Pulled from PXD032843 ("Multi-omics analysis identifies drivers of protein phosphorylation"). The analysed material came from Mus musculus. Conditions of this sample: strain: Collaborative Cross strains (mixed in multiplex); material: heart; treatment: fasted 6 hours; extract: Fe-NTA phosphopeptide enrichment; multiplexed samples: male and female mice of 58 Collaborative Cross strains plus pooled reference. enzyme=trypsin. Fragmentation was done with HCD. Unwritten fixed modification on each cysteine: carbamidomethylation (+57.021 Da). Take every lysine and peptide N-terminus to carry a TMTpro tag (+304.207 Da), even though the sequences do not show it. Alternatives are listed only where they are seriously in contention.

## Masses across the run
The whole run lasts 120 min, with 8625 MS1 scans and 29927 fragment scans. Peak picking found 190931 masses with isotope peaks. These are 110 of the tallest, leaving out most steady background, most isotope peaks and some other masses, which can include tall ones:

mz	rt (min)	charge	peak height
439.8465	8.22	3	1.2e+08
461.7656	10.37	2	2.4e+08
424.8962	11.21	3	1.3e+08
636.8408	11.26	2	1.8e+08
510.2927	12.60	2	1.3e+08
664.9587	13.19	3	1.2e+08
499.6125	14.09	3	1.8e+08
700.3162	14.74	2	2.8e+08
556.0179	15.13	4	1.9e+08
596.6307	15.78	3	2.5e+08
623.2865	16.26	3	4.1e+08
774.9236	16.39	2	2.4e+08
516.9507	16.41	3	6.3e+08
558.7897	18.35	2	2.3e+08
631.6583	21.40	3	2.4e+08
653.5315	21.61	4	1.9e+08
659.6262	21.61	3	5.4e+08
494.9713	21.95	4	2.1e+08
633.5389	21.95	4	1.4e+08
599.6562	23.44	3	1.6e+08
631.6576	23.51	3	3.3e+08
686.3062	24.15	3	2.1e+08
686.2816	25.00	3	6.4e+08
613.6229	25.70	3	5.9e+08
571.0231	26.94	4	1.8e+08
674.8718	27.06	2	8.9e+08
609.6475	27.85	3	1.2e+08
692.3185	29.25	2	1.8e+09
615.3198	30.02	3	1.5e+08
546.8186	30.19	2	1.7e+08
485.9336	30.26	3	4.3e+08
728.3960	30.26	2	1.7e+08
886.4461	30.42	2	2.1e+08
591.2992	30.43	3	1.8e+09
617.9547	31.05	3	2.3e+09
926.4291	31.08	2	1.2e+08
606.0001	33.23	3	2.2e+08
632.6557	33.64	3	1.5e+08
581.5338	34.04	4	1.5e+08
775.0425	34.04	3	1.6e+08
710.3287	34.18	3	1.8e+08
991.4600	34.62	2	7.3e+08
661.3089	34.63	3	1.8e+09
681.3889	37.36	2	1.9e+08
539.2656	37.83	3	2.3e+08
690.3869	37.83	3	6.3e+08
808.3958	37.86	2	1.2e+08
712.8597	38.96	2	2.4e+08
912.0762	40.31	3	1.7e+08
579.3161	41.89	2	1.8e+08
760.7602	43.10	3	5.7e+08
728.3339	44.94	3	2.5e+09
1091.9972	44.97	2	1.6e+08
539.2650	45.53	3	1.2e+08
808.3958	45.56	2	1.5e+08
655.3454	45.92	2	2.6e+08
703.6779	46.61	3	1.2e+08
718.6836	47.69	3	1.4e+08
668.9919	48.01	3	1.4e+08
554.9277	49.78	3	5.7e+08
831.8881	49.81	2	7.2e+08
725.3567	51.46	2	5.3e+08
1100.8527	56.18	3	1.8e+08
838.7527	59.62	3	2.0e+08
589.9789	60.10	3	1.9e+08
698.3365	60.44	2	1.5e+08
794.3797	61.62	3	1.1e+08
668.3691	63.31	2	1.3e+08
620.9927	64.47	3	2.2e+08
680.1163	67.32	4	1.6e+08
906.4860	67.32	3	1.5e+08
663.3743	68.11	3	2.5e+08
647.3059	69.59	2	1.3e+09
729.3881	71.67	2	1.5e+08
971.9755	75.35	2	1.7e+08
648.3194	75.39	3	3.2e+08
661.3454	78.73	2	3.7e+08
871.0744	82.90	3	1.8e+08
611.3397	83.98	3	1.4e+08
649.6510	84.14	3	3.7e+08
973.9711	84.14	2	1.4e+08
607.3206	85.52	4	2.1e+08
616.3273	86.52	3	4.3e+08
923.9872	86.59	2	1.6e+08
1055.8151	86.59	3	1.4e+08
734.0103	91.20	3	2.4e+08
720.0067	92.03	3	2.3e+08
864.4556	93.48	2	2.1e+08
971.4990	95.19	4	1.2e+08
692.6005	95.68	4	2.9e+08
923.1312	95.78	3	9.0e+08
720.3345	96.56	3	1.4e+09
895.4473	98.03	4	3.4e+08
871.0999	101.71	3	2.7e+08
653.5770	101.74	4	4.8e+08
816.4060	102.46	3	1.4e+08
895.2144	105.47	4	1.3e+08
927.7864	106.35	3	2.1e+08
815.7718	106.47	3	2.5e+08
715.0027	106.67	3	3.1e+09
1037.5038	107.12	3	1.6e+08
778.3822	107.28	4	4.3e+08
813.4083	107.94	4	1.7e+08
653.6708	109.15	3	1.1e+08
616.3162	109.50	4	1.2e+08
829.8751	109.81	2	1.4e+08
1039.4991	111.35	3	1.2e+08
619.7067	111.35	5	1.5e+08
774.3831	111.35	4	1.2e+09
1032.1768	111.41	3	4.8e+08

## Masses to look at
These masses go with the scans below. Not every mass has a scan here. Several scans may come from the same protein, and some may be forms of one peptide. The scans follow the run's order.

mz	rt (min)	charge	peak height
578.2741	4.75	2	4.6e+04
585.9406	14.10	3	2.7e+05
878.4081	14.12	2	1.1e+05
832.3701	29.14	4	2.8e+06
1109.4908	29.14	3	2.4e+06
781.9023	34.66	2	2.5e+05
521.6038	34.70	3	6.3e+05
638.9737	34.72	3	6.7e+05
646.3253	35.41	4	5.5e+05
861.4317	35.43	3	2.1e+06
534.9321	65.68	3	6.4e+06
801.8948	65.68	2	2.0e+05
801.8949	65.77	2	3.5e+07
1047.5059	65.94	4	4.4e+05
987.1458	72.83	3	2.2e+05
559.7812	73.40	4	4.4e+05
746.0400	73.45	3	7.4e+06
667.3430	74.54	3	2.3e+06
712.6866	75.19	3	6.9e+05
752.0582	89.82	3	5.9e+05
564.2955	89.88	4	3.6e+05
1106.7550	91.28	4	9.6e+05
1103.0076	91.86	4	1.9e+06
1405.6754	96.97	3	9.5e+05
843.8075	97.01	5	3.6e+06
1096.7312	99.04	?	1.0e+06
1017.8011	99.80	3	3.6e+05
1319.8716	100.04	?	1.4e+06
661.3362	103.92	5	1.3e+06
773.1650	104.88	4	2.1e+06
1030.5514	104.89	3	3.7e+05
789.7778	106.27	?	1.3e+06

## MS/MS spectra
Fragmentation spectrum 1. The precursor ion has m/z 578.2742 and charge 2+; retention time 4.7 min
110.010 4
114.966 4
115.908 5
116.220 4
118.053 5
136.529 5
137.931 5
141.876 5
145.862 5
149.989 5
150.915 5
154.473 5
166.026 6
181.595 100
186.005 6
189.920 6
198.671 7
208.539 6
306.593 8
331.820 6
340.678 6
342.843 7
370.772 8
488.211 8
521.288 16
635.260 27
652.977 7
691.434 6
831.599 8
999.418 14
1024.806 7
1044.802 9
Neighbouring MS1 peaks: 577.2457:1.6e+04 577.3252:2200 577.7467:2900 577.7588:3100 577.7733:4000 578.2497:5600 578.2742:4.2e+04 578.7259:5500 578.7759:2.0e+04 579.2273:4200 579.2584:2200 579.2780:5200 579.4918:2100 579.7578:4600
Identified fragments: none made
Top hit: not identified

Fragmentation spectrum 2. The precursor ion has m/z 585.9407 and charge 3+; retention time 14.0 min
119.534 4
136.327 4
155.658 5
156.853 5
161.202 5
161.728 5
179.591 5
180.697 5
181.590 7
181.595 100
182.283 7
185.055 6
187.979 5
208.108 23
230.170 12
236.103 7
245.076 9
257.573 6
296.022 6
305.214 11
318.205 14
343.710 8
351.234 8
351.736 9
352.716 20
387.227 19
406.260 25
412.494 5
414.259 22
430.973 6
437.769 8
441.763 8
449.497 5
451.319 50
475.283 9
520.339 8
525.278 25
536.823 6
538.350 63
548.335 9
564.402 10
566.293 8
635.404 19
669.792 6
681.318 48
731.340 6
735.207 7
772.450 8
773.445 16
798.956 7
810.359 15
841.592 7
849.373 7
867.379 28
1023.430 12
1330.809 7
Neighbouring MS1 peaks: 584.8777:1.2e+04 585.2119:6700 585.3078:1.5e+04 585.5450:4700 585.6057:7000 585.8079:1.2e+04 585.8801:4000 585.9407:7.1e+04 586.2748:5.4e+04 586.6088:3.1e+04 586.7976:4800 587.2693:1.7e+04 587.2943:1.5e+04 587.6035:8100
Identified fragments:
451.32,y1 +K
538.35,y2 +S
635.40,y3 +P
318.21,y3^2
406.26,b1 +T
566.29,b2 +C
681.32,b3 +D
810.36,b4 +E
867.38,b5 +G
520.34,y2-18
352.72,y4-98^2
849.37,b5-18
1023.43,b7-98
245.08,internal-DE
305.21,intact tag
Top hit: TCDEGSS[Phospho]PSK, probability 95%
Source protein: NK-tumor recognition protein (Nktr, P30415)

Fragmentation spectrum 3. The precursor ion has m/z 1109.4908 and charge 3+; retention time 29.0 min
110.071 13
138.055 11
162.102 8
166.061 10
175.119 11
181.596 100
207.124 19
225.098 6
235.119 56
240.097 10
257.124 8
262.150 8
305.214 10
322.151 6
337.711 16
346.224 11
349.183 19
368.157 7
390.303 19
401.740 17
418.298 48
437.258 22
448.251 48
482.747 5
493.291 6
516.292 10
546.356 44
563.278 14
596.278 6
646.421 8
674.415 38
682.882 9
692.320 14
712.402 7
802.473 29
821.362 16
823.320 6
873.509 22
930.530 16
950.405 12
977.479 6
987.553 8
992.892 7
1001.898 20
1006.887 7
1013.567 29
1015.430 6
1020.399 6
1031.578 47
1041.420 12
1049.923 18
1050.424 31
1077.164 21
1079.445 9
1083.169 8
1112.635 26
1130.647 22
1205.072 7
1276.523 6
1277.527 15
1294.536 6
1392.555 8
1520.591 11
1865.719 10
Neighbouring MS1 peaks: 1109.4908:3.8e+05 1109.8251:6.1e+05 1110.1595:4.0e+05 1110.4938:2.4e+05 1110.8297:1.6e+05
Identified fragments:
175.12,y1 +R
262.15,y2 +S
349.18,y3 +S
448.25,y4 +V
563.28,y5 +D
692.32,y6 +E
821.36,y7 +E
950.41,y8 +E
1079.45,y9 +E
1294.54,y11 +SQ
418.30,b1 +I
546.36,b2 +Q
674.42,b3 +Q
802.47,b4 +Q
873.51,b5 +A
930.53,b6 +G
1031.58,b7 +T
1130.65,b8 +V
682.88,b10^2 +PH
1276.52,y11-18
1520.59,y13-18
1049.92,y18-98^2
1013.57,b7-18
1112.64,b8-18
390.30,a1
646.42,a3
207.12,internal-PH-28
235.12,internal-PH
257.12,internal-QQ
110.07,imm(H)
305.21,intact tag
1050.42,y18-98^2 iso1
Top hit: IQQQAGTVPHS[Phospho]QEEDSQEEEEDVSSR, probability 75% or IQQQAGTVPHSQEEDS[Phospho]QEEEEDVSSR, probability 25%
Positional isomers that this scan does not fully resolve.
Source protein: Transmembrane protein 51 (Tmem51, Q99LG1)

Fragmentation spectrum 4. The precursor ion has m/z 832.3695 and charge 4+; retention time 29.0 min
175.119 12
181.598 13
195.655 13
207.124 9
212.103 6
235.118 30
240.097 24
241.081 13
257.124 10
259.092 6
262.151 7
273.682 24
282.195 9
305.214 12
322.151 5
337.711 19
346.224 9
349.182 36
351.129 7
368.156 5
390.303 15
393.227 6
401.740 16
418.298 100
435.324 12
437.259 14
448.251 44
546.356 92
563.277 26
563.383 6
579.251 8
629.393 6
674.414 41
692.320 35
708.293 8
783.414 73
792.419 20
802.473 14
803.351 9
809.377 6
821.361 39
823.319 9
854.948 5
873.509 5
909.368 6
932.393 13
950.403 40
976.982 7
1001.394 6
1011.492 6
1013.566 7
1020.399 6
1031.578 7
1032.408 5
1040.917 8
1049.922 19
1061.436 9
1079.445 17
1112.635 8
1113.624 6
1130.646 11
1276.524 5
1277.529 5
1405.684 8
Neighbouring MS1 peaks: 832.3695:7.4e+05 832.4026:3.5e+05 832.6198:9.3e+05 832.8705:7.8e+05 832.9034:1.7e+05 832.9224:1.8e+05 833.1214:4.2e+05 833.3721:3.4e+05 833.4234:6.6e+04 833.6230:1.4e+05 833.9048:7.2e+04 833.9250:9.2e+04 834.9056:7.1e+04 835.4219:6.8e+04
Identified fragments:
175.12,y1 +R
262.15,y2 +S
349.18,y3 +S
448.25,y4 +V
563.28,y5 +D
692.32,y6 +E
821.36,y7 +E
950.40,y8 +E
1079.45,y9 +E
418.30,b1 +I
546.36,b2 +Q
674.41,b3 +Q
802.47,b4 +Q
873.51,b5 +A
1031.58,b7 +GT
1130.65,b8 +V
854.95,b13^2
976.98,b15^2 +ED
803.35,y7-18
932.39,y8-18
1061.44,y9-18
1276.52,y11-98
1001.39,y17-98^2
1049.92,y18-98^2
1013.57,b7-18
1112.64,b8-18
1113.62,b8-17
1011.49,b16-98^2
390.30,a1
207.12,internal-PH-28
235.12,internal-PH
241.08,internal-EE-18
257.12,internal-QQ
259.09,internal-EE
322.15,internal-PHS
579.25,internal-PHSQE
708.29,internal-PHSQEE
305.21,intact tag
1277.53,y11-98 iso1
Top hit: IQQQAGTVPHSQEEDS[Phospho]QEEEEDVSSR, probability 98%
Source protein: Transmembrane protein 51 (Tmem51, Q99LG1)

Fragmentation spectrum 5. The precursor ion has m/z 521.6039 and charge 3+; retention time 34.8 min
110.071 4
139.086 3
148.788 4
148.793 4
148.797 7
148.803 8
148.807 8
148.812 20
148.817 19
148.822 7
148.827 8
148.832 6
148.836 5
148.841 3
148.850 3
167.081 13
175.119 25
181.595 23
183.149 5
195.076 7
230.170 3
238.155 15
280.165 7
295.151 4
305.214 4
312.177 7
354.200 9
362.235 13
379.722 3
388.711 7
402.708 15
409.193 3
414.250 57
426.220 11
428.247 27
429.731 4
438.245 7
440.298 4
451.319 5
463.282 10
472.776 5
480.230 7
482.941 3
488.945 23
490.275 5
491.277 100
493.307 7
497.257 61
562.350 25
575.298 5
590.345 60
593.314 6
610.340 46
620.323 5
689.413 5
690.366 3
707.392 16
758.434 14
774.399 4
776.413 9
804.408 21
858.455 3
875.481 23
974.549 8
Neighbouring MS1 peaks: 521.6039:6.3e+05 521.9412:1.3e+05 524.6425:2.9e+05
Identified fragments:
175.12,y1 +R
312.18,y2 +H
426.22,y3 +N
497.26,y4 +A
610.34,y5 +L
707.39,y6 +P
354.20,y6^2
362.24,b1 +G
491.28,b2 +E
590.35,b3 +V
689.41,b4 +V
295.15,y2-17
409.19,y3-17
480.23,y4-17
593.31,y5-17
690.37,y6-17
776.41,y7-98
388.71,y7-98^2
875.48,y8-98
438.25,y8-98^2
974.55,y9-98
758.43,b5-98
463.28,a2
562.35,a3
488.95,precursor-98^3
110.07,imm(H)
305.21,intact tag
Top hit: GEVVS[Phospho]PLANHR, probability 99%
Source protein: NK-tumor recognition protein (Nktr, P30415)

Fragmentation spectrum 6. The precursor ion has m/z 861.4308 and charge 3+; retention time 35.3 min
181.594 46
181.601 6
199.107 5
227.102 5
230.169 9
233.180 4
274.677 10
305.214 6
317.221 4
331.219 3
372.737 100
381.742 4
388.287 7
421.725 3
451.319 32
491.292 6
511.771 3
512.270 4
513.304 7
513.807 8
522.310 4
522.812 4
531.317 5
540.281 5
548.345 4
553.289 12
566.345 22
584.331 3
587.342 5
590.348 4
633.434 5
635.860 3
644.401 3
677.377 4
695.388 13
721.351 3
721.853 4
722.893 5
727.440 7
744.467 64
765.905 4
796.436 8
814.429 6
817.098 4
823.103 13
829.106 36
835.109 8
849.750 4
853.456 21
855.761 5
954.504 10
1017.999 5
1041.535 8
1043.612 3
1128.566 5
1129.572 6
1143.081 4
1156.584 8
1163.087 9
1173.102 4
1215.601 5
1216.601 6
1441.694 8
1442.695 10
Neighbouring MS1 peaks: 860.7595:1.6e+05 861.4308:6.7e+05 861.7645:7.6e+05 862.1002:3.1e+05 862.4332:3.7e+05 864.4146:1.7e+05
Identified fragments:
451.32,y1 +K
566.35,y2 +D
695.39,y3 +E
796.44,y4 +T
853.46,y5 +G
954.50,y6 +T
1041.54,y7 +S
1128.57,y8 +S
1215.60,y9 +S
1441.69,y11 +PE
721.35,y11^2
548.35,b2 +SR
274.68,b2^2
331.22,b3^2 +L
421.73,b4^2 +T[Phospho]
677.38,y3-18
531.32,b2-17
644.40,b3-17
744.47,b4-98
372.74,b4-98^2
511.77,b6-18^2
1043.61,b7-98
522.31,b7-98^2
765.91,b12-98^2
633.43,a3
855.76,precursor-17^3
199.11,internal-PT
227.10,internal-PE
305.21,intact tag
512.27,b6-18^2 iso1
522.81,b7-98^2 iso1
721.85,y11^2 iso1
1129.57,y8 iso1
1216.60,y9 iso1
1442.70,y11 iso1
Top hit: SRLT[Phospho]PTTPESSSTGTEDK, probability 98%
Source protein: Sequestosome-1 (Sqstm1, Q64337)

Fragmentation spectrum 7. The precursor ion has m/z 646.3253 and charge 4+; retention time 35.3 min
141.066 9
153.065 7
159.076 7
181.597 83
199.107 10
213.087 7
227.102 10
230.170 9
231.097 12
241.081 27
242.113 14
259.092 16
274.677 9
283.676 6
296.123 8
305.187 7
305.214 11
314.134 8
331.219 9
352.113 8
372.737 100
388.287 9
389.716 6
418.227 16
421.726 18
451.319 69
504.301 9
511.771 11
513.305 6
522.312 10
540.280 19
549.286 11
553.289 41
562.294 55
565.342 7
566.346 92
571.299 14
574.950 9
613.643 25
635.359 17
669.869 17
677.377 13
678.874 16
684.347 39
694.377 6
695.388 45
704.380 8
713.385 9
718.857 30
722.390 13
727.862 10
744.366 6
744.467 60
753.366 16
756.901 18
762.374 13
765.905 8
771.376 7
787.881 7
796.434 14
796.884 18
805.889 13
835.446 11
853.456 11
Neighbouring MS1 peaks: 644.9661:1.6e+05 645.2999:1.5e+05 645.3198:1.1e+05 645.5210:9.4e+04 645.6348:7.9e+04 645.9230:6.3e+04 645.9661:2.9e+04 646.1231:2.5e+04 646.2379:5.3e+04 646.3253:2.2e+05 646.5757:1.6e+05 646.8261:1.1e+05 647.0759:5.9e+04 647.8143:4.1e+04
The same neutral mass as scan 6, at another charge and at about the same time. The peaks in common include that scan's b2^2, b3^2, b4^2, y1, y2, y3, y4 and y5.
Identified fragments:
451.32,y1 +K
566.35,y2 +D
283.68,y2^2
695.39,y3 +E
796.43,y4 +T
853.46,y5 +G
274.68,b2^2 +SR
331.22,b3^2 +L
421.73,b4^2 +T[Phospho]
571.30,b7^2 +PTT
684.35,b9^2 +PE
727.86,b10^2 +S
771.38,b11^2 +S
677.38,y3-18
389.72,y4-18^2
835.45,y5-18
418.23,y5-18^2
744.47,b4-98
372.74,b4-98^2
511.77,b6-18^2
522.31,b7-98^2
562.29,b7-18^2
635.36,b9-98^2
678.87,b10-98^2
718.86,b10-18^2
722.39,b11-98^2
762.37,b11-18^2
765.91,b12-98^2
805.89,b12-18^2
141.07,internal-TG-18
159.08,internal-TG
199.11,internal-PT
213.09,internal-TE-18
227.10,internal-PE
231.10,internal-TE
296.12,internal-PES-18
314.13,internal-PES
305.21,intact tag
Top hit: SRLT[Phospho]PTTPESSSTGTEDK, probability 95%
Source protein: Sequestosome-1 (Sqstm1, Q64337)

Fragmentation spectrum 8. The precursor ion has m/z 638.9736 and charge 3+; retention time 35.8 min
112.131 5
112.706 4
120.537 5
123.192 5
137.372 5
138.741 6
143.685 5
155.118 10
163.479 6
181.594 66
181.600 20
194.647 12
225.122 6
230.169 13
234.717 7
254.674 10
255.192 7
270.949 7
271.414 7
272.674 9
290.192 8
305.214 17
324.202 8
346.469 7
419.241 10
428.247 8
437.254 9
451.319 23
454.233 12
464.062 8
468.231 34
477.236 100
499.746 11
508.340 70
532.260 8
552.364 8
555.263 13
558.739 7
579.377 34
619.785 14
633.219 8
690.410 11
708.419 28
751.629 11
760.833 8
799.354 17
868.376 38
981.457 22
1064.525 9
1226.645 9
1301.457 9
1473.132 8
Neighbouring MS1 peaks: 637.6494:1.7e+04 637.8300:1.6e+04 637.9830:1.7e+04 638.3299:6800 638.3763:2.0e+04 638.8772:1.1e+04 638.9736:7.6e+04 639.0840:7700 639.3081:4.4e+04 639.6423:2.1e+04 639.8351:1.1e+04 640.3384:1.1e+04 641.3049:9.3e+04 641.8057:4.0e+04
Identified fragments: none made
Top hit: unassigned

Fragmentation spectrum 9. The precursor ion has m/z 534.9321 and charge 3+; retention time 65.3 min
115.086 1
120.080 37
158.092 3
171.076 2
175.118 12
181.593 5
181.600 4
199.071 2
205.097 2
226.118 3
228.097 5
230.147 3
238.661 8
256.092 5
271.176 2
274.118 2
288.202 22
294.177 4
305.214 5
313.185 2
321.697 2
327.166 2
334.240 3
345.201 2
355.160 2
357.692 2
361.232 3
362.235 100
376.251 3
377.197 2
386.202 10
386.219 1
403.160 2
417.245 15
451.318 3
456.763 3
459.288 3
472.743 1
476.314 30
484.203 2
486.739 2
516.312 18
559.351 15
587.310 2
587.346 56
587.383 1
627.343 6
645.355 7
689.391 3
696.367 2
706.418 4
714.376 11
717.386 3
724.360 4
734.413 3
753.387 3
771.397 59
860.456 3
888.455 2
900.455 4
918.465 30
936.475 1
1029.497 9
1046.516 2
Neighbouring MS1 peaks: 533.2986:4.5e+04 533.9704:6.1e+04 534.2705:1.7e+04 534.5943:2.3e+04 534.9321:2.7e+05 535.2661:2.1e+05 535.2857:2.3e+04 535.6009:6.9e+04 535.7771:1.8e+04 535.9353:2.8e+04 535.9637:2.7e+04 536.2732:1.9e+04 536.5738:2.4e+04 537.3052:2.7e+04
Identified fragments:
175.12,y1 +R
288.20,y2 +L
417.25,y3 +E
516.31,y4 +V
645.36,y5 +E
362.24,b1 +G
459.29,b2 +P
587.35,b3 +Q
734.41,b4 +F
158.09,y1-17
271.18,y2-17
627.34,y5-18
714.38,y6-98
357.69,y6-98^2
771.40,y7-98
386.20,y7-98^2
918.47,y8-98
1046.52,y9-98
717.39,b4-17
860.46,b6-98
334.24,a1
559.35,a3
706.42,a4
205.10,internal-FG
226.12,internal-PQ
120.08,imm(F)
305.21,intact tag
Top hit: GPQFGS[Phospho]EVELR, probability 99%
Source protein: Angiotensin-converting enzyme (Ace, P09470)

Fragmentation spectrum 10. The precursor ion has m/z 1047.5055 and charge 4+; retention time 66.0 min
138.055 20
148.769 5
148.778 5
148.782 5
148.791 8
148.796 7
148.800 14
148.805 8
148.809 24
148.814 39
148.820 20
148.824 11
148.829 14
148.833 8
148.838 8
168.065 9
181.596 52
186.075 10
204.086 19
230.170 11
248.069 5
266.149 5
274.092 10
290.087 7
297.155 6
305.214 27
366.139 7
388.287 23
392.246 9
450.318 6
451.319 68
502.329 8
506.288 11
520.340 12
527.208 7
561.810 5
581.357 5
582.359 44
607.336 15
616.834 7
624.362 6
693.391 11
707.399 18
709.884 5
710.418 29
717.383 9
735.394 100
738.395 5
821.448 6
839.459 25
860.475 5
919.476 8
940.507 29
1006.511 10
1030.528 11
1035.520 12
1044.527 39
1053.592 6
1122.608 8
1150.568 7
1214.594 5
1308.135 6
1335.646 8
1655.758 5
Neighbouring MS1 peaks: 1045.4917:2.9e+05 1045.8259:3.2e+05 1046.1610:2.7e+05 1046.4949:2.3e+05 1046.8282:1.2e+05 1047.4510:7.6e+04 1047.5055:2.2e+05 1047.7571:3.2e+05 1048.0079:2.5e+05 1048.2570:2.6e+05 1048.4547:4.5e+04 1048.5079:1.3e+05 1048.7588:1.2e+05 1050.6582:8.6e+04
Identified fragments:
451.32,y1 +K
582.36,y2 +M
710.42,y3 +Q
839.46,y4 +E
940.51,y5 +T
1053.59,y6 +L
392.25,b1 +S
506.29,b2 +N
607.34,b3 +T
735.39,b4 +Q
919.48,b6 +PS
1006.51,b7 +S
1655.76,b13
1044.53,b14^2 +K
1150.57,b16^2 +PD
1214.59,b18^2 +GA
693.39,y3-17
821.45,y4-18
1122.61,y7-98
561.81,y7-98^2
709.88,y10-98^2
738.40,y11-98^2
717.38,b4-18
1035.52,b14-18^2
707.40,a4
248.07,internal-SC
297.16,internal-PAQ
502.33,internal-SK-18
520.34,internal-SK
527.21,internal-PDGAGE
305.21,intact tag
Top hit: SNTQPSSCSSEVSKPDGAGEGPAQS[Phospho]LTEQMK, probability 99%
Source protein: Sequestosome-1 (Sqstm1, Q64337)

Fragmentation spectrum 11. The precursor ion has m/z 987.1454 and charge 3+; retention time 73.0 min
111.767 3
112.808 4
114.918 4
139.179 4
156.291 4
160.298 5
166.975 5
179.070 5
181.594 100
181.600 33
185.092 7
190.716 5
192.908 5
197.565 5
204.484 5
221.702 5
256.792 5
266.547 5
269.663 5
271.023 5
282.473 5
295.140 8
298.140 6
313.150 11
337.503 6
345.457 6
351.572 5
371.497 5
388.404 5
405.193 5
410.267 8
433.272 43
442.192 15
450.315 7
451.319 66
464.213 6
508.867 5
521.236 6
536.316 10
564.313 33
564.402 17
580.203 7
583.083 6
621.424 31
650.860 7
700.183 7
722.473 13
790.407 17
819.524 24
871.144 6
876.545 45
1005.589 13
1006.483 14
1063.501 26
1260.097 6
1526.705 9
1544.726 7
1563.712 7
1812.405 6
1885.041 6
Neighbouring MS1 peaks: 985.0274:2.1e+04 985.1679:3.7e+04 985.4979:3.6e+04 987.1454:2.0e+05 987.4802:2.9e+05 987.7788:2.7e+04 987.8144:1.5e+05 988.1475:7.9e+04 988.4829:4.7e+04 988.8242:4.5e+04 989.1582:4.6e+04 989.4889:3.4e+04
Identified fragments:
451.32,y1 +K
564.40,y2 +L
621.42,y3 +G
722.47,y4 +T
819.52,y5 +P
410.27,y5^2
876.55,y6 +G
1005.59,y7 +E
433.27,b1 +Q
564.31,b2 +M
790.41,b4 +PE
1006.48,b6 +SE
1063.50,b7 +G
650.86,y10-17^2
1544.73,b12-98
536.32,a2
185.09,internal-PS
295.14,internal-PSQ-18
313.15,internal-PSQ
442.19,internal-PSQE
580.20,internal-PS[Phospho]SLD
Top hit: QMPESEGPS[Phospho]SLDPSQEGPTGLK, probability 45% or QMPESEGPSS[Phospho]LDPSQEGPTGLK, probability 40% or QMPESEGPSSLDPS[Phospho]QEGPTGLK, probability 10%
Positional isomers that this scan does not fully resolve.
Source protein: Sequestosome-1 (Sqstm1, Q64337)

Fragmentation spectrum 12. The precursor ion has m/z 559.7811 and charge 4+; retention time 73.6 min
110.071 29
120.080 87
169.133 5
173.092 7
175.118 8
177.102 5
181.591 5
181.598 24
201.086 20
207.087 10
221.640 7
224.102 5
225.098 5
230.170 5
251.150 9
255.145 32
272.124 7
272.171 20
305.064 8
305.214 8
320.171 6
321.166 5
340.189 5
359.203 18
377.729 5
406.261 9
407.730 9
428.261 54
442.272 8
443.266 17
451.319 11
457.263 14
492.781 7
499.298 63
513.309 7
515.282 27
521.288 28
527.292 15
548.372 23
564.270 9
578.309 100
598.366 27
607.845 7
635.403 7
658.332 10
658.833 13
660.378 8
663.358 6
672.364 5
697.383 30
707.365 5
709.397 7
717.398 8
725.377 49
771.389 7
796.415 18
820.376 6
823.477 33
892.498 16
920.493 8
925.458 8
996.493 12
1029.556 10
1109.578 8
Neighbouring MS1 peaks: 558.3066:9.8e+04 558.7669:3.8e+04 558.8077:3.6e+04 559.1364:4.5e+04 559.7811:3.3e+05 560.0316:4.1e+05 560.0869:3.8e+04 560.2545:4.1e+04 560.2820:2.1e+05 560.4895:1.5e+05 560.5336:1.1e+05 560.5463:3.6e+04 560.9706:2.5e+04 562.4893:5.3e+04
Identified fragments:
175.12,y1 +R
272.17,y2 +P
428.26,y4 +GV
499.30,y5 +A
598.37,y6 +V
823.48,y8 +PQ
564.27,y10^2 +HS[Phospho]
406.26,b1 +T
521.29,b2 +D
578.31,b3 +G
725.38,b4 +F
796.42,b5 +A
925.46,b6 +E
996.49,b7 +A
1109.58,b8 +I
255.15,y2-17
709.40,y7-17
892.50,y9-98
1029.56,y10-98
515.28,y10-98^2
707.37,b4-18
658.33,b10-98^2
697.38,a4
173.09,internal-AE-28
201.09,internal-AE
251.15,internal-IH
272.12,internal-AEA
305.06,internal-HS[Phospho]
110.07,imm(H)
120.08,imm(F)
305.21,intact tag
658.83,b10-98^2 iso1
Top hit: TDGFAEAIHS[Phospho]PQVAGVPR, probability 99%
Source protein: Nucleoprotein TPR (Tpr, F6ZDS4)

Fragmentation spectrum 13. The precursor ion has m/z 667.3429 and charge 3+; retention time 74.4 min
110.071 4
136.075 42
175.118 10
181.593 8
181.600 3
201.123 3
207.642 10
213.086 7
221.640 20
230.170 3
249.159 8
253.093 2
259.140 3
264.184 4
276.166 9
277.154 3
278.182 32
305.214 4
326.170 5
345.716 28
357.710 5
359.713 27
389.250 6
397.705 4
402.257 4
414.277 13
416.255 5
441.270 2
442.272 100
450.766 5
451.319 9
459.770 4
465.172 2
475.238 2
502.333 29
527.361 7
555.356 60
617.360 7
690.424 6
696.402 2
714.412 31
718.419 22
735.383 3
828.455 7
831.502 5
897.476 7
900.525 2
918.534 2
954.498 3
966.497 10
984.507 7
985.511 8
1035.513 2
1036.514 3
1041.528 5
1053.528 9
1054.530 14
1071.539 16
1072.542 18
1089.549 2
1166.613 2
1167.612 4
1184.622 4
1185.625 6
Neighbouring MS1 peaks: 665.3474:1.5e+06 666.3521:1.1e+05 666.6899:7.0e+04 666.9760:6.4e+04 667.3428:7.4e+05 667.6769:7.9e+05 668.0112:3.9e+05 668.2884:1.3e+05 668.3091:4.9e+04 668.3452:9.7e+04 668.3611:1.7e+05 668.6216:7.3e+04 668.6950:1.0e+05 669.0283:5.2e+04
Identified fragments:
175.12,y1 +R
276.17,y2 +T
389.25,y3 +I
502.33,y4 +L
617.36,y5 +D
714.41,y6 +P
357.71,y6^2
828.46,y7 +N
442.27,b1 +H
221.64,b1^2
555.36,b2 +L
278.18,b2^2
718.42,b3 +Y
359.71,b3^2
831.50,b4 +I
416.26,b4^2
918.53,b5 +S
459.77,b5^2
259.14,y2-17
696.40,y6-18
897.48,y8-98
984.51,y9-98
1071.54,y10-98
1184.62,y11-98
900.53,b5-18
450.77,b5-18^2
414.28,a1
527.36,a2
690.42,a3
201.12,internal-IS
213.09,internal-PD
249.16,internal-LY-28
277.15,internal-LY
326.17,internal-PDL
110.07,imm(H)
136.08,imm(Y)
305.21,intact tag
985.51,y9-98 iso1
1072.54,y10-98 iso1
Top hit: HLYISSS[Phospho]NPDLITR, probability 85% or HLYISS[Phospho]SNPDLITR, probability 10%
Positional isomers that this scan does not fully resolve.
Source protein: Tyrosine-protein phosphatase non-receptor type 21 (Ptpn21, Q62136)

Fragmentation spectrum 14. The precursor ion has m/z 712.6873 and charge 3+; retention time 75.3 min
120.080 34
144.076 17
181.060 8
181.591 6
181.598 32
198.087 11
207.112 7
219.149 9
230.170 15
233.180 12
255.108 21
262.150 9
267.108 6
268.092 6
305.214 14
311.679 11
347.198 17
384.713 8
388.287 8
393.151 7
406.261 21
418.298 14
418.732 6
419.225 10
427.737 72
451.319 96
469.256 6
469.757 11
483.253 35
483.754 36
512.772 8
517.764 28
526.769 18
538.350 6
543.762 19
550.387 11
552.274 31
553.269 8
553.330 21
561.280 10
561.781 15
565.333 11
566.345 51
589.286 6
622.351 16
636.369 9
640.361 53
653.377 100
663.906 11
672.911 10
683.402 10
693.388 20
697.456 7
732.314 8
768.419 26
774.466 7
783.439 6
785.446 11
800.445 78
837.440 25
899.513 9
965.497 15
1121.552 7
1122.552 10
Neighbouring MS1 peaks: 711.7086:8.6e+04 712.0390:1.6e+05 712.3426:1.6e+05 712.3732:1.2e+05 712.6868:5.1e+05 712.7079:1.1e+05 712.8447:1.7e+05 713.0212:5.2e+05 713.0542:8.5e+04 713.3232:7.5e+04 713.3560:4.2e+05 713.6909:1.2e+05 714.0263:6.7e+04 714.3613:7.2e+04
Identified fragments:
451.32,y1 +K
566.35,y2 +D
653.38,y3 +S
800.45,y4 +F
899.51,y5 +V
406.26,b1 +T
553.33,b2 +F
640.36,b3 +S
768.42,b5 +AG
622.35,b3-18
693.39,b4-18
837.44,b6-98
965.50,b7-98
120.08,imm(F)
305.21,intact tag
Top hit: TFSAGS[Phospho]QSSVFSDK, probability 98%
Source protein: Tyrosine-protein phosphatase non-receptor type 21 (Ptpn21, Q62136)

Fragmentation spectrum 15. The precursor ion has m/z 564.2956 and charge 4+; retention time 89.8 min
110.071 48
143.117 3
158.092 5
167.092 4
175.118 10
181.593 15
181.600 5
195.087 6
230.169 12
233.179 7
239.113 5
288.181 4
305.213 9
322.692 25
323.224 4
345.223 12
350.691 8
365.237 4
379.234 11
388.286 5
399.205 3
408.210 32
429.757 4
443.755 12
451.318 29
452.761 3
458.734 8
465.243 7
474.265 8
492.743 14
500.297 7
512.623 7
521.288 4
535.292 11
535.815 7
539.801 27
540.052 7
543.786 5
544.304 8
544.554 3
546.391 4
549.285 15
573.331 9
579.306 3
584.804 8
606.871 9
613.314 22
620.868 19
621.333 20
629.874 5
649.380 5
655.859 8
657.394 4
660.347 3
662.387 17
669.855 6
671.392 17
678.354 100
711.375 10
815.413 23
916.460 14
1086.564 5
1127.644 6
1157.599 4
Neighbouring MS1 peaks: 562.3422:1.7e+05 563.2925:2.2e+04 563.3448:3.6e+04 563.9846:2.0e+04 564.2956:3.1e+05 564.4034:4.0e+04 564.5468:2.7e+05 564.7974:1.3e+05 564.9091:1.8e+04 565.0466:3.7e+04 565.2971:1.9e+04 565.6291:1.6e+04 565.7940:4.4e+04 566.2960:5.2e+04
Identified fragments:
175.12,y1 +R
345.22,y3 +GL
474.27,y4 +E
621.33,y5 +F
678.35,y6 +G
815.41,y7 +H
408.21,y7^2
916.46,y8 +T
458.73,y8^2
1086.56,y10 +GL
543.79,y10^2
1157.60,y11 +A
579.31,y11^2
288.18,b2^2 +RN
492.74,b5^2 +S[Phospho]IE
549.29,b6^2 +I
584.80,b7^2 +A
613.31,b8^2 +G
669.86,b9^2 +L
158.09,y1-17
660.35,y6-18
399.21,y7-18^2
322.69,b3-98^2
379.23,b4-98^2
443.76,b5-98^2
500.30,b6-98^2
535.82,b7-98^2
1127.64,b8-98
620.87,b9-98^2
671.39,b10-98^2
711.38,b10-18^2
539.80,precursor-98^4
167.09,internal-HG-28
195.09,internal-HG
239.11,internal-TH
110.07,imm(H)
305.21,intact tag
540.05,precursor-98^4 iso1
Top hit: RNS[Phospho]IEIAGLTHGFEGLR, probability 99%
Source protein: Tyrosine-protein phosphatase non-receptor type 21 (Ptpn21, Q62136)

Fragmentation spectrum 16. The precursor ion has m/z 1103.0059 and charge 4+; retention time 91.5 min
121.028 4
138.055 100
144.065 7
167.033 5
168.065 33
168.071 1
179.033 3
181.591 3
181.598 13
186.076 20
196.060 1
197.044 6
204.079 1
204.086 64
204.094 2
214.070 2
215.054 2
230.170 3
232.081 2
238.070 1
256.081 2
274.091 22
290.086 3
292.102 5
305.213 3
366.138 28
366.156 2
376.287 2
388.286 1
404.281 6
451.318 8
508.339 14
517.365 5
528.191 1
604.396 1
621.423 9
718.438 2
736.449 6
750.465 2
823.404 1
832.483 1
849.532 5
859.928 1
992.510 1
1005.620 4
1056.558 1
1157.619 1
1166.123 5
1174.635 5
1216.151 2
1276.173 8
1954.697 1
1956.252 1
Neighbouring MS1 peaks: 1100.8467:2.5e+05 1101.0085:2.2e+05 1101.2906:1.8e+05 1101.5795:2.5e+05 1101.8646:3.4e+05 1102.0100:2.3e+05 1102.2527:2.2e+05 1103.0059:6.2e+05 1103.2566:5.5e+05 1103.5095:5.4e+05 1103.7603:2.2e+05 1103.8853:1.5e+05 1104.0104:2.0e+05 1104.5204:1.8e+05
Identified fragments:
451.32,y1 +K
508.34,y2 +G
621.42,y3 +I
736.45,y4 +D
849.53,y5 +L
1005.62,y7 +GV
404.28,b1 +V
517.37,b2 +I
604.40,b3 +S
718.44,b4 +N
832.48,b5 +N
992.51,b6 +C
376.29,a1
138.06,HexNAc fragment oxonium
144.07,HexNAc fragment oxonium
168.07,HexNAc-2H2O oxonium
186.08,HexNAc-H2O oxonium
204.09,HexNAc oxonium
366.14,HexHexNAc oxonium
528.19,Hex2HexNAc oxonium
1174.64,Y0^2
1276.17,Y1^2
305.21,intact tag
Top hit: VISNNCTSYGVLDIGK plus an N-glycan near 2061 Da; its composition is open, probability 90%
Source protein: Platelet glycoprotein 4 (Cd36, Q08857)

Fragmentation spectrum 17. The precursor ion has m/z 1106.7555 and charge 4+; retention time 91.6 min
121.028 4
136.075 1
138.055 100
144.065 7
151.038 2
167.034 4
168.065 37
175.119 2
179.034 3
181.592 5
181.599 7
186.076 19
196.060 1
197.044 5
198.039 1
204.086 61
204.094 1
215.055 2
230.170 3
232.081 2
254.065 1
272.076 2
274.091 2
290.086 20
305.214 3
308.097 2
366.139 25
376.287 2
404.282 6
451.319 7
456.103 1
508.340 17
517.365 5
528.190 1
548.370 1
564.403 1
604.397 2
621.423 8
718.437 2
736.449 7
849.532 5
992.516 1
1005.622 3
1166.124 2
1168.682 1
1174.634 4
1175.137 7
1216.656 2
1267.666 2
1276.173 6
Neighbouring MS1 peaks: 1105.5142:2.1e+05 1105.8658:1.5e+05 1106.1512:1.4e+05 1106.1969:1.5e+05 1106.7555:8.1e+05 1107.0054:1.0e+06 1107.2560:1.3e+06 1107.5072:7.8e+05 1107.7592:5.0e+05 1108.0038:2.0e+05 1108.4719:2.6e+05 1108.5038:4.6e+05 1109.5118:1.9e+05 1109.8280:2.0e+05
Identified fragments: none made
Top hit: no confident match

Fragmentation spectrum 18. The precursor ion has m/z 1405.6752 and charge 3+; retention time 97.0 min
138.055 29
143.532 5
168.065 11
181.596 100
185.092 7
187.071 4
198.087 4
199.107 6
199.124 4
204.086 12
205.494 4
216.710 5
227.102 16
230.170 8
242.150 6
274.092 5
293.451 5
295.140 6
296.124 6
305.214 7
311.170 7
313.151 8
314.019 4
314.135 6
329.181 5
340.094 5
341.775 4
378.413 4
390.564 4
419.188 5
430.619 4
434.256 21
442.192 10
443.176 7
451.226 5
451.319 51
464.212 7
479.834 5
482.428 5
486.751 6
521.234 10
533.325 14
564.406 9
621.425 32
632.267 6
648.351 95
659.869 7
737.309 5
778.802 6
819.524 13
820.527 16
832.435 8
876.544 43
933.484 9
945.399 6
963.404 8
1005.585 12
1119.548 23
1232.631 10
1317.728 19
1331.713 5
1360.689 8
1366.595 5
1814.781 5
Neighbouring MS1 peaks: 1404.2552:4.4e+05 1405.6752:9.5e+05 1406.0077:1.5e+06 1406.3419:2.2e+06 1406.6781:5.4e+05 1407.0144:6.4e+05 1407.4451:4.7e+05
Identified fragments:
451.32,y1 +K
564.41,y2 +L
621.43,y3 +G
819.52,y5 +PT
876.54,y6 +G
1005.59,y7 +E
1317.73,y10 +PSQ
434.26,b1 +E
533.33,b2 +V
648.35,b3 +D
832.44,b5 +PS
933.48,b6 +T
1119.55,b8 +GE
1232.63,b9 +L
1360.69,b10 +Q
185.09,internal-PS
187.07,internal-GE
199.11,internal-PT
227.10,internal-PE
242.15,internal-LQ
295.14,internal-PSQ-18
296.12,internal-PES-18
313.15,internal-PSQ
314.14,internal-PES
442.19,internal-PSQE
443.18,internal-PESE
305.21,intact tag
Top hit: EVDPSTGELQS[Phospho]LQMPESEGPSSLDPSQEGPTGLK, probability 30% or EVDPSTGELQSLQMPESEGPSS[Phospho]LDPSQEGPTGLK, probability 20% or EVDPSTGELQSLQMPESEGPS[Phospho]SLDPSQEGPTGLK, probability 20% or EVDPSTGELQSLQMPES[Phospho]EGPSSLDPSQEGPTGLK, probability 20%
Positional isomers that this scan does not fully resolve.
Source protein: Sequestosome-1 (Sqstm1, Q64337)

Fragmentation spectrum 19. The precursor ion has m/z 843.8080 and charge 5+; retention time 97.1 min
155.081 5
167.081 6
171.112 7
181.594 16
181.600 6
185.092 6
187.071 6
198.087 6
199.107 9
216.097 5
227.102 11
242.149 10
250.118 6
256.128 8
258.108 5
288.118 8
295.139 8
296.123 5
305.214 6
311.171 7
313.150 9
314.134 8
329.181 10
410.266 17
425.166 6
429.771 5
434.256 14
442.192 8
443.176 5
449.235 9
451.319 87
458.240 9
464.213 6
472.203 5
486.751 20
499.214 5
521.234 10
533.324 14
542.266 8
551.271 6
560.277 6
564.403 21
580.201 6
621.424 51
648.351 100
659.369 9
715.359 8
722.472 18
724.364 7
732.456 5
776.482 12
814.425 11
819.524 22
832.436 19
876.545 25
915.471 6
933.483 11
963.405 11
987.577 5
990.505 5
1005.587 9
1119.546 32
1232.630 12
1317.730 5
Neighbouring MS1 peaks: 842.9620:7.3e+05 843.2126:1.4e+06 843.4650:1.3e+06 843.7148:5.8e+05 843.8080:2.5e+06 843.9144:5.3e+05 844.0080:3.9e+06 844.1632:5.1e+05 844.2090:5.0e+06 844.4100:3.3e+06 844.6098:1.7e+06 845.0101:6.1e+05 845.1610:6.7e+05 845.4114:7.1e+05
Identified fragments:
451.32,y1 +K
564.40,y2 +L
621.42,y3 +G
722.47,y4 +T
819.52,y5 +P
410.27,y5^2
876.55,y6 +G
1005.59,y7 +E
1317.73,y10 +PSQ
659.37,y10^2
434.26,b1 +E
533.32,b2 +V
648.35,b3 +D
832.44,b5 +PS
933.48,b6 +T
990.51,b7 +G
1119.55,b8 +E
1232.63,b9 +L
429.77,y6-18^2
987.58,y7-18
814.43,b5-18
915.47,b6-18
155.08,internal-GP
167.08,internal-PS-18
171.11,internal-GL
185.09,internal-PS
187.07,internal-GE
198.09,internal-SQ-18
199.11,internal-PT
216.10,internal-SQ
227.10,internal-PE
242.15,internal-LQ
256.13,internal-GPT
258.11,internal-QE
288.12,internal-TGE
295.14,internal-PSQ-18
296.12,internal-PES-18
313.15,internal-PSQ
314.13,internal-PES
442.19,internal-PSQE
443.18,internal-PESE
472.20,internal-PSTGE
499.21,internal-PSQEG
305.21,intact tag
Top hit: EVDPSTGELQS[Phospho]LQMPESEGPSSLDPSQEGPTGLK, probability 30% or EVDPSTGELQSLQMPES[Phospho]EGPSSLDPSQEGPTGLK, probability 20% or EVDPSTGELQSLQMPESEGPS[Phospho]SLDPSQEGPTGLK, probability 20% or EVDPSTGELQSLQMPESEGPSS[Phospho]LDPSQEGPTGLK, probability 20%
Positional isomers that this scan does not fully resolve.
Source protein: Sequestosome-1 (Sqstm1, Q64337)

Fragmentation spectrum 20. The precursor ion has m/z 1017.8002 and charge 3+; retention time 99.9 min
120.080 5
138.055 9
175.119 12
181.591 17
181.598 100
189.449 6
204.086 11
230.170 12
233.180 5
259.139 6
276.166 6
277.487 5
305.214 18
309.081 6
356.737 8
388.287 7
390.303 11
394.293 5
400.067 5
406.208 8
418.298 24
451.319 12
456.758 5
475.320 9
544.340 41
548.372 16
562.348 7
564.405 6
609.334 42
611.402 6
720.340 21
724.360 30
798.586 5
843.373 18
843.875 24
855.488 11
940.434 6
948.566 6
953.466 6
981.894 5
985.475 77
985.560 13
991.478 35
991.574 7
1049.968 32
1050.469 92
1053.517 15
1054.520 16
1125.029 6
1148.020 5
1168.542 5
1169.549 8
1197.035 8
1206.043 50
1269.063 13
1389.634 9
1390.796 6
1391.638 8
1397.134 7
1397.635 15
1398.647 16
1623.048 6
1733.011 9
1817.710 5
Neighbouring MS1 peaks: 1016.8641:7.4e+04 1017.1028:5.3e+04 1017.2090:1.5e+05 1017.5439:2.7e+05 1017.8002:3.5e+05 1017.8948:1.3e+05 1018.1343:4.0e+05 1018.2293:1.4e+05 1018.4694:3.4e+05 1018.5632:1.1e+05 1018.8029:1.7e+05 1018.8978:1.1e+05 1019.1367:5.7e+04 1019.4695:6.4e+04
Identified fragments:
175.12,y1 +R
276.17,y2 +T
609.33,y5 +SVF
724.36,y6 +D
940.43,y8 +TD
1053.52,y9 +L
1168.54,y10 +D
720.34,y12^2 +RD
843.37,y14^2 +MD
1049.97,y18^2
418.30,b1 +L
475.32,b2 +G
953.47,b6
259.14,y2-17
406.21,y3-17
1148.02,y20-18^2
1197.04,y21-17^2
544.34,b3-98
855.49,b6-98
390.30,a1
120.08,imm(F)
305.21,intact tag
843.88,y14^2 iso1
1054.52,y9 iso1
1169.55,y10 iso1
Top hit: LGS[Phospho]PVDGLQDMDRDDLTDDSVFTR, probability 99%
Source protein: Zinc finger protein 318 (Znf318, Q99PP2)

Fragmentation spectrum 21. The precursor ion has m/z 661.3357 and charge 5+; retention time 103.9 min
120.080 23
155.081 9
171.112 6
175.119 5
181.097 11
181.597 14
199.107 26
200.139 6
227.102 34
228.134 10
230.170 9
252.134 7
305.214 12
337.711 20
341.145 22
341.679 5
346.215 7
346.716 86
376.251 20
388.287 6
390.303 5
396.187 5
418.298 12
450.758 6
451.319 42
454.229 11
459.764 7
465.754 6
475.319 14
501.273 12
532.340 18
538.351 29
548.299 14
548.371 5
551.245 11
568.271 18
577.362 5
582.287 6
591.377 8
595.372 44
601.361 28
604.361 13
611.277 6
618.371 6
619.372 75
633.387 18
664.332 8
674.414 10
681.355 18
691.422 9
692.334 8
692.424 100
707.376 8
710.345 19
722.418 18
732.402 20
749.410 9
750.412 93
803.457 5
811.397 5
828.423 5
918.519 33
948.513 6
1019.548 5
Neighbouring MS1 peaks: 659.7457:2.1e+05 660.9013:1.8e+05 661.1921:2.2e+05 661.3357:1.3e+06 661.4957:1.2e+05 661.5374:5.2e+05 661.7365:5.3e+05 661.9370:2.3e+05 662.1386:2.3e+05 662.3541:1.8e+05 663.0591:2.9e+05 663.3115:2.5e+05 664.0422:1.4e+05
Identified fragments:
451.32,y1 +K
538.35,y2 +S
595.37,y3 +G
692.42,y4 +P
346.72,y4^2
918.52,y6 +PE
459.76,y6^2
376.25,b1 +A
475.32,b2 +V
532.34,b3 +G
619.37,b4 +S
750.41,b5 +M
948.51,b7 +PT
1019.55,b8 +A
577.36,y3-18
674.41,y4-18
337.71,y4-18^2
803.46,y5-18
450.76,y6-18^2
601.36,b4-18
732.40,b5-18
591.38,a4
722.42,a5
155.08,internal-PG
171.11,internal-PT-28
181.10,internal-PT-18
199.11,internal-PT
200.14,internal-NL-28
227.10,internal-PE
228.13,internal-NL
341.15,internal-PEN
454.23,internal-PENL
568.27,internal-PENLN
681.36,internal-PENLNL
120.08,imm(F)
305.21,intact tag
Top hit: AVGSMPTAGS[Phospho]AGSVPENLNLFPEPGSK, probability 55% or AVGSMPTAGSAGS[Phospho]VPENLNLFPEPGSK, probability 25% or AVGSMPT[Phospho]AGSAGSVPENLNLFPEPGSK, probability 5%
Positional isomers that this scan does not fully resolve.
Source protein: Stromal membrane-associated protein 2 (Smap2, Q7TN29)

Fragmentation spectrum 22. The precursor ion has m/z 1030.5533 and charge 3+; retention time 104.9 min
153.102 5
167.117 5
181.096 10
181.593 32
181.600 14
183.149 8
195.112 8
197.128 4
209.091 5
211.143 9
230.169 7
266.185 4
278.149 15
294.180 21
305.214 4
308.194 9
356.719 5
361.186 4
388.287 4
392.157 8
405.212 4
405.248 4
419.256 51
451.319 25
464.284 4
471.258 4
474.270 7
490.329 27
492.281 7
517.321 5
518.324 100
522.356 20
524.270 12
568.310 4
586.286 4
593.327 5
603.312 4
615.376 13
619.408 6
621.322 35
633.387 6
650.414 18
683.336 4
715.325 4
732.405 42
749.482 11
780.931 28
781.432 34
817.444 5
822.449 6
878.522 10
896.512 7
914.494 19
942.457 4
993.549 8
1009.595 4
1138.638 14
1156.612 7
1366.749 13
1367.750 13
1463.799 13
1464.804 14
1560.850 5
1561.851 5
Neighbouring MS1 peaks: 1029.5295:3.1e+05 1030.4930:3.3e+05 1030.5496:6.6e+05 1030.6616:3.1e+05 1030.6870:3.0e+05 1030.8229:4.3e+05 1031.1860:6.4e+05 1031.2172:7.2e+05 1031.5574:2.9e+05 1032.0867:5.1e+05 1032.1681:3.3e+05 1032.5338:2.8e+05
Identified fragments:
451.32,y1 +K
522.36,y2 +A
650.41,y3 +Q
749.48,y4 +V
878.52,y5 +E
993.55,y6 +D
1156.61,y7 +Y
1366.75,y9 +PL
1463.80,y10 +P
732.41,y10^2
1560.85,y11 +P
780.93,y11^2
419.26,b1 +N
518.32,b2 +V
615.38,b3 +P
896.51,b6 +PPS
1009.60,b7 +I
1138.64,b8 +E
633.39,y3-17
822.45,y12-98^2
490.33,a2
167.12,internal-PP-28
183.15,internal-PL-28
195.11,internal-PP
197.13,internal-VP
211.14,internal-PL
294.18,internal-VPP
308.19,internal-PPL
392.16,internal-PLT[Phospho]
405.25,internal-PPPL
471.26,internal-PPLY
492.28,internal-PPPSI
524.27,internal-PPSIE
568.31,internal-PPPLY
586.29,internal-PPLYD
621.32,internal-PPPSIE
683.34,internal-PPPLYD
715.33,internal-PPLYDE
305.21,intact tag
781.43,y11^2 iso1
1367.75,y9 iso1
1464.80,y10 iso1
1561.85,y11 iso1
Top hit: NVPPPSIEPLT[Phospho]PPPLYDEVQAK, probability 99%
Source protein: Transmembrane protein 51 (Tmem51, Q99LG1)

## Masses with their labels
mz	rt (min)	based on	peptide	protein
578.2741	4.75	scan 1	unknown	-
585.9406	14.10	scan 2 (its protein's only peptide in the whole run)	TCDEGSS[Phospho]PSK	Nktr (rests on one peptide)
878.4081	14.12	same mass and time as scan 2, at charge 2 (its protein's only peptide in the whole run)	TCDEGSS[Phospho]PSK	Nktr (rests on one peptide)
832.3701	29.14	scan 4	IQQQAGTVPHSQEEDS[Phospho]QEEEEDVSSR	Tmem51
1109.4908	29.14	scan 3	IQQQAGTVPHS[Phospho]QEEDSQEEEEDVSSR (site uncertain)	Tmem51
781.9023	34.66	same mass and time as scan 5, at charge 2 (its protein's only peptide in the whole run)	GEVVS[Phospho]PLANHR	Nktr (rests on one peptide)
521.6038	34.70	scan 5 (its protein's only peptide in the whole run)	GEVVS[Phospho]PLANHR	Nktr (rests on one peptide)
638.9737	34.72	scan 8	unknown	-
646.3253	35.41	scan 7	SRLT[Phospho]PTTPESSSTGTEDK	Sqstm1
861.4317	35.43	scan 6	SRLT[Phospho]PTTPESSSTGTEDK	Sqstm1
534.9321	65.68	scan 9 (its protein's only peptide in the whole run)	GPQFGS[Phospho]EVELR	Ace (rests on one peptide)
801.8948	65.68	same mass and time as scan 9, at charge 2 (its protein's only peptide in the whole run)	GPQFGS[Phospho]EVELR	Ace (rests on one peptide)
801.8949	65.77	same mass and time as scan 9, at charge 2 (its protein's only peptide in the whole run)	GPQFGS[Phospho]EVELR	Ace (rests on one peptide)
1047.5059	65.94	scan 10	SNTQPSSCSSEVSKPDGAGEGPAQS[Phospho]LTEQMK	Sqstm1
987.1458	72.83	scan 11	QMPESEGPS[Phospho]SLDPSQEGPTGLK (site uncertain)	Sqstm1
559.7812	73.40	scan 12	TDGFAEAIHS[Phospho]PQVAGVPR	Tpr
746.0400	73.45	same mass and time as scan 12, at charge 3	TDGFAEAIHS[Phospho]PQVAGVPR	Tpr
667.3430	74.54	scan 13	HLYISSS[Phospho]NPDLITR (site uncertain)	Ptpn21
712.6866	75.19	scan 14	TFSAGS[Phospho]QSSVFSDK	Ptpn21
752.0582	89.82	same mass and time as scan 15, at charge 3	RNS[Phospho]IEIAGLTHGFEGLR	Ptpn21
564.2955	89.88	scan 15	RNS[Phospho]IEIAGLTHGFEGLR	Ptpn21
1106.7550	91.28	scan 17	unknown	-
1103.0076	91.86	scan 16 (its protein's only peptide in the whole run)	VISNNCTSYGVLDIGK carrying about 2061 Da of N-glycan of unsettled composition	Cd36 (rests on one peptide)
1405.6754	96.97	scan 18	EVDPSTGELQS[Phospho]LQMPESEGPSSLDPSQEGPTGLK (site uncertain)	Sqstm1
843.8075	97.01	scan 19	EVDPSTGELQS[Phospho]LQMPESEGPSSLDPSQEGPTGLK (site uncertain)	Sqstm1
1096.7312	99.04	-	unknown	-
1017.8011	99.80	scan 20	LGS[Phospho]PVDGLQDMDRDDLTDDSVFTR	Znf318
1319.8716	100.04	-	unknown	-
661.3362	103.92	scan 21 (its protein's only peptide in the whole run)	AVGSMPTAGS[Phospho]AGSVPENLNLFPEPGSK (site uncertain)	Smap2 (rests on one peptide)
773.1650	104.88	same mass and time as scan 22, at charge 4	NVPPPSIEPLT[Phospho]PPPLYDEVQAK	Tmem51
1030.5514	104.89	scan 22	NVPPPSIEPLT[Phospho]PPPLYDEVQAK	Tmem51
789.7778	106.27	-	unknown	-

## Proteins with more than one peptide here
- Scans 2 and 5: 2 peptides of NK-tumor recognition protein (Nktr, P30415). These scans cover residues 1054-1063 and 1135-1145 of its 1453 residues.
- Scans 3, 4 and 22: 2 peptides of Transmembrane protein 51 (Tmem51, Q99LG1). These scans cover residues 99-124 and 220-241 of its 249 residues.
- Scans 6, 7, 10, 11, 18 and 19: 4 peptides of Sequestosome-1 (Sqstm1, Q64337). These scans cover residues 266-314 and 347-380 of its 442 residues.
- Scans 13, 14 and 15: 3 peptides of Tyrosine-protein phosphatase non-receptor type 21 (Ptpn21, Q62136). These scans cover residues 584-597, 635-651 and 668-681 of its 1176 residues.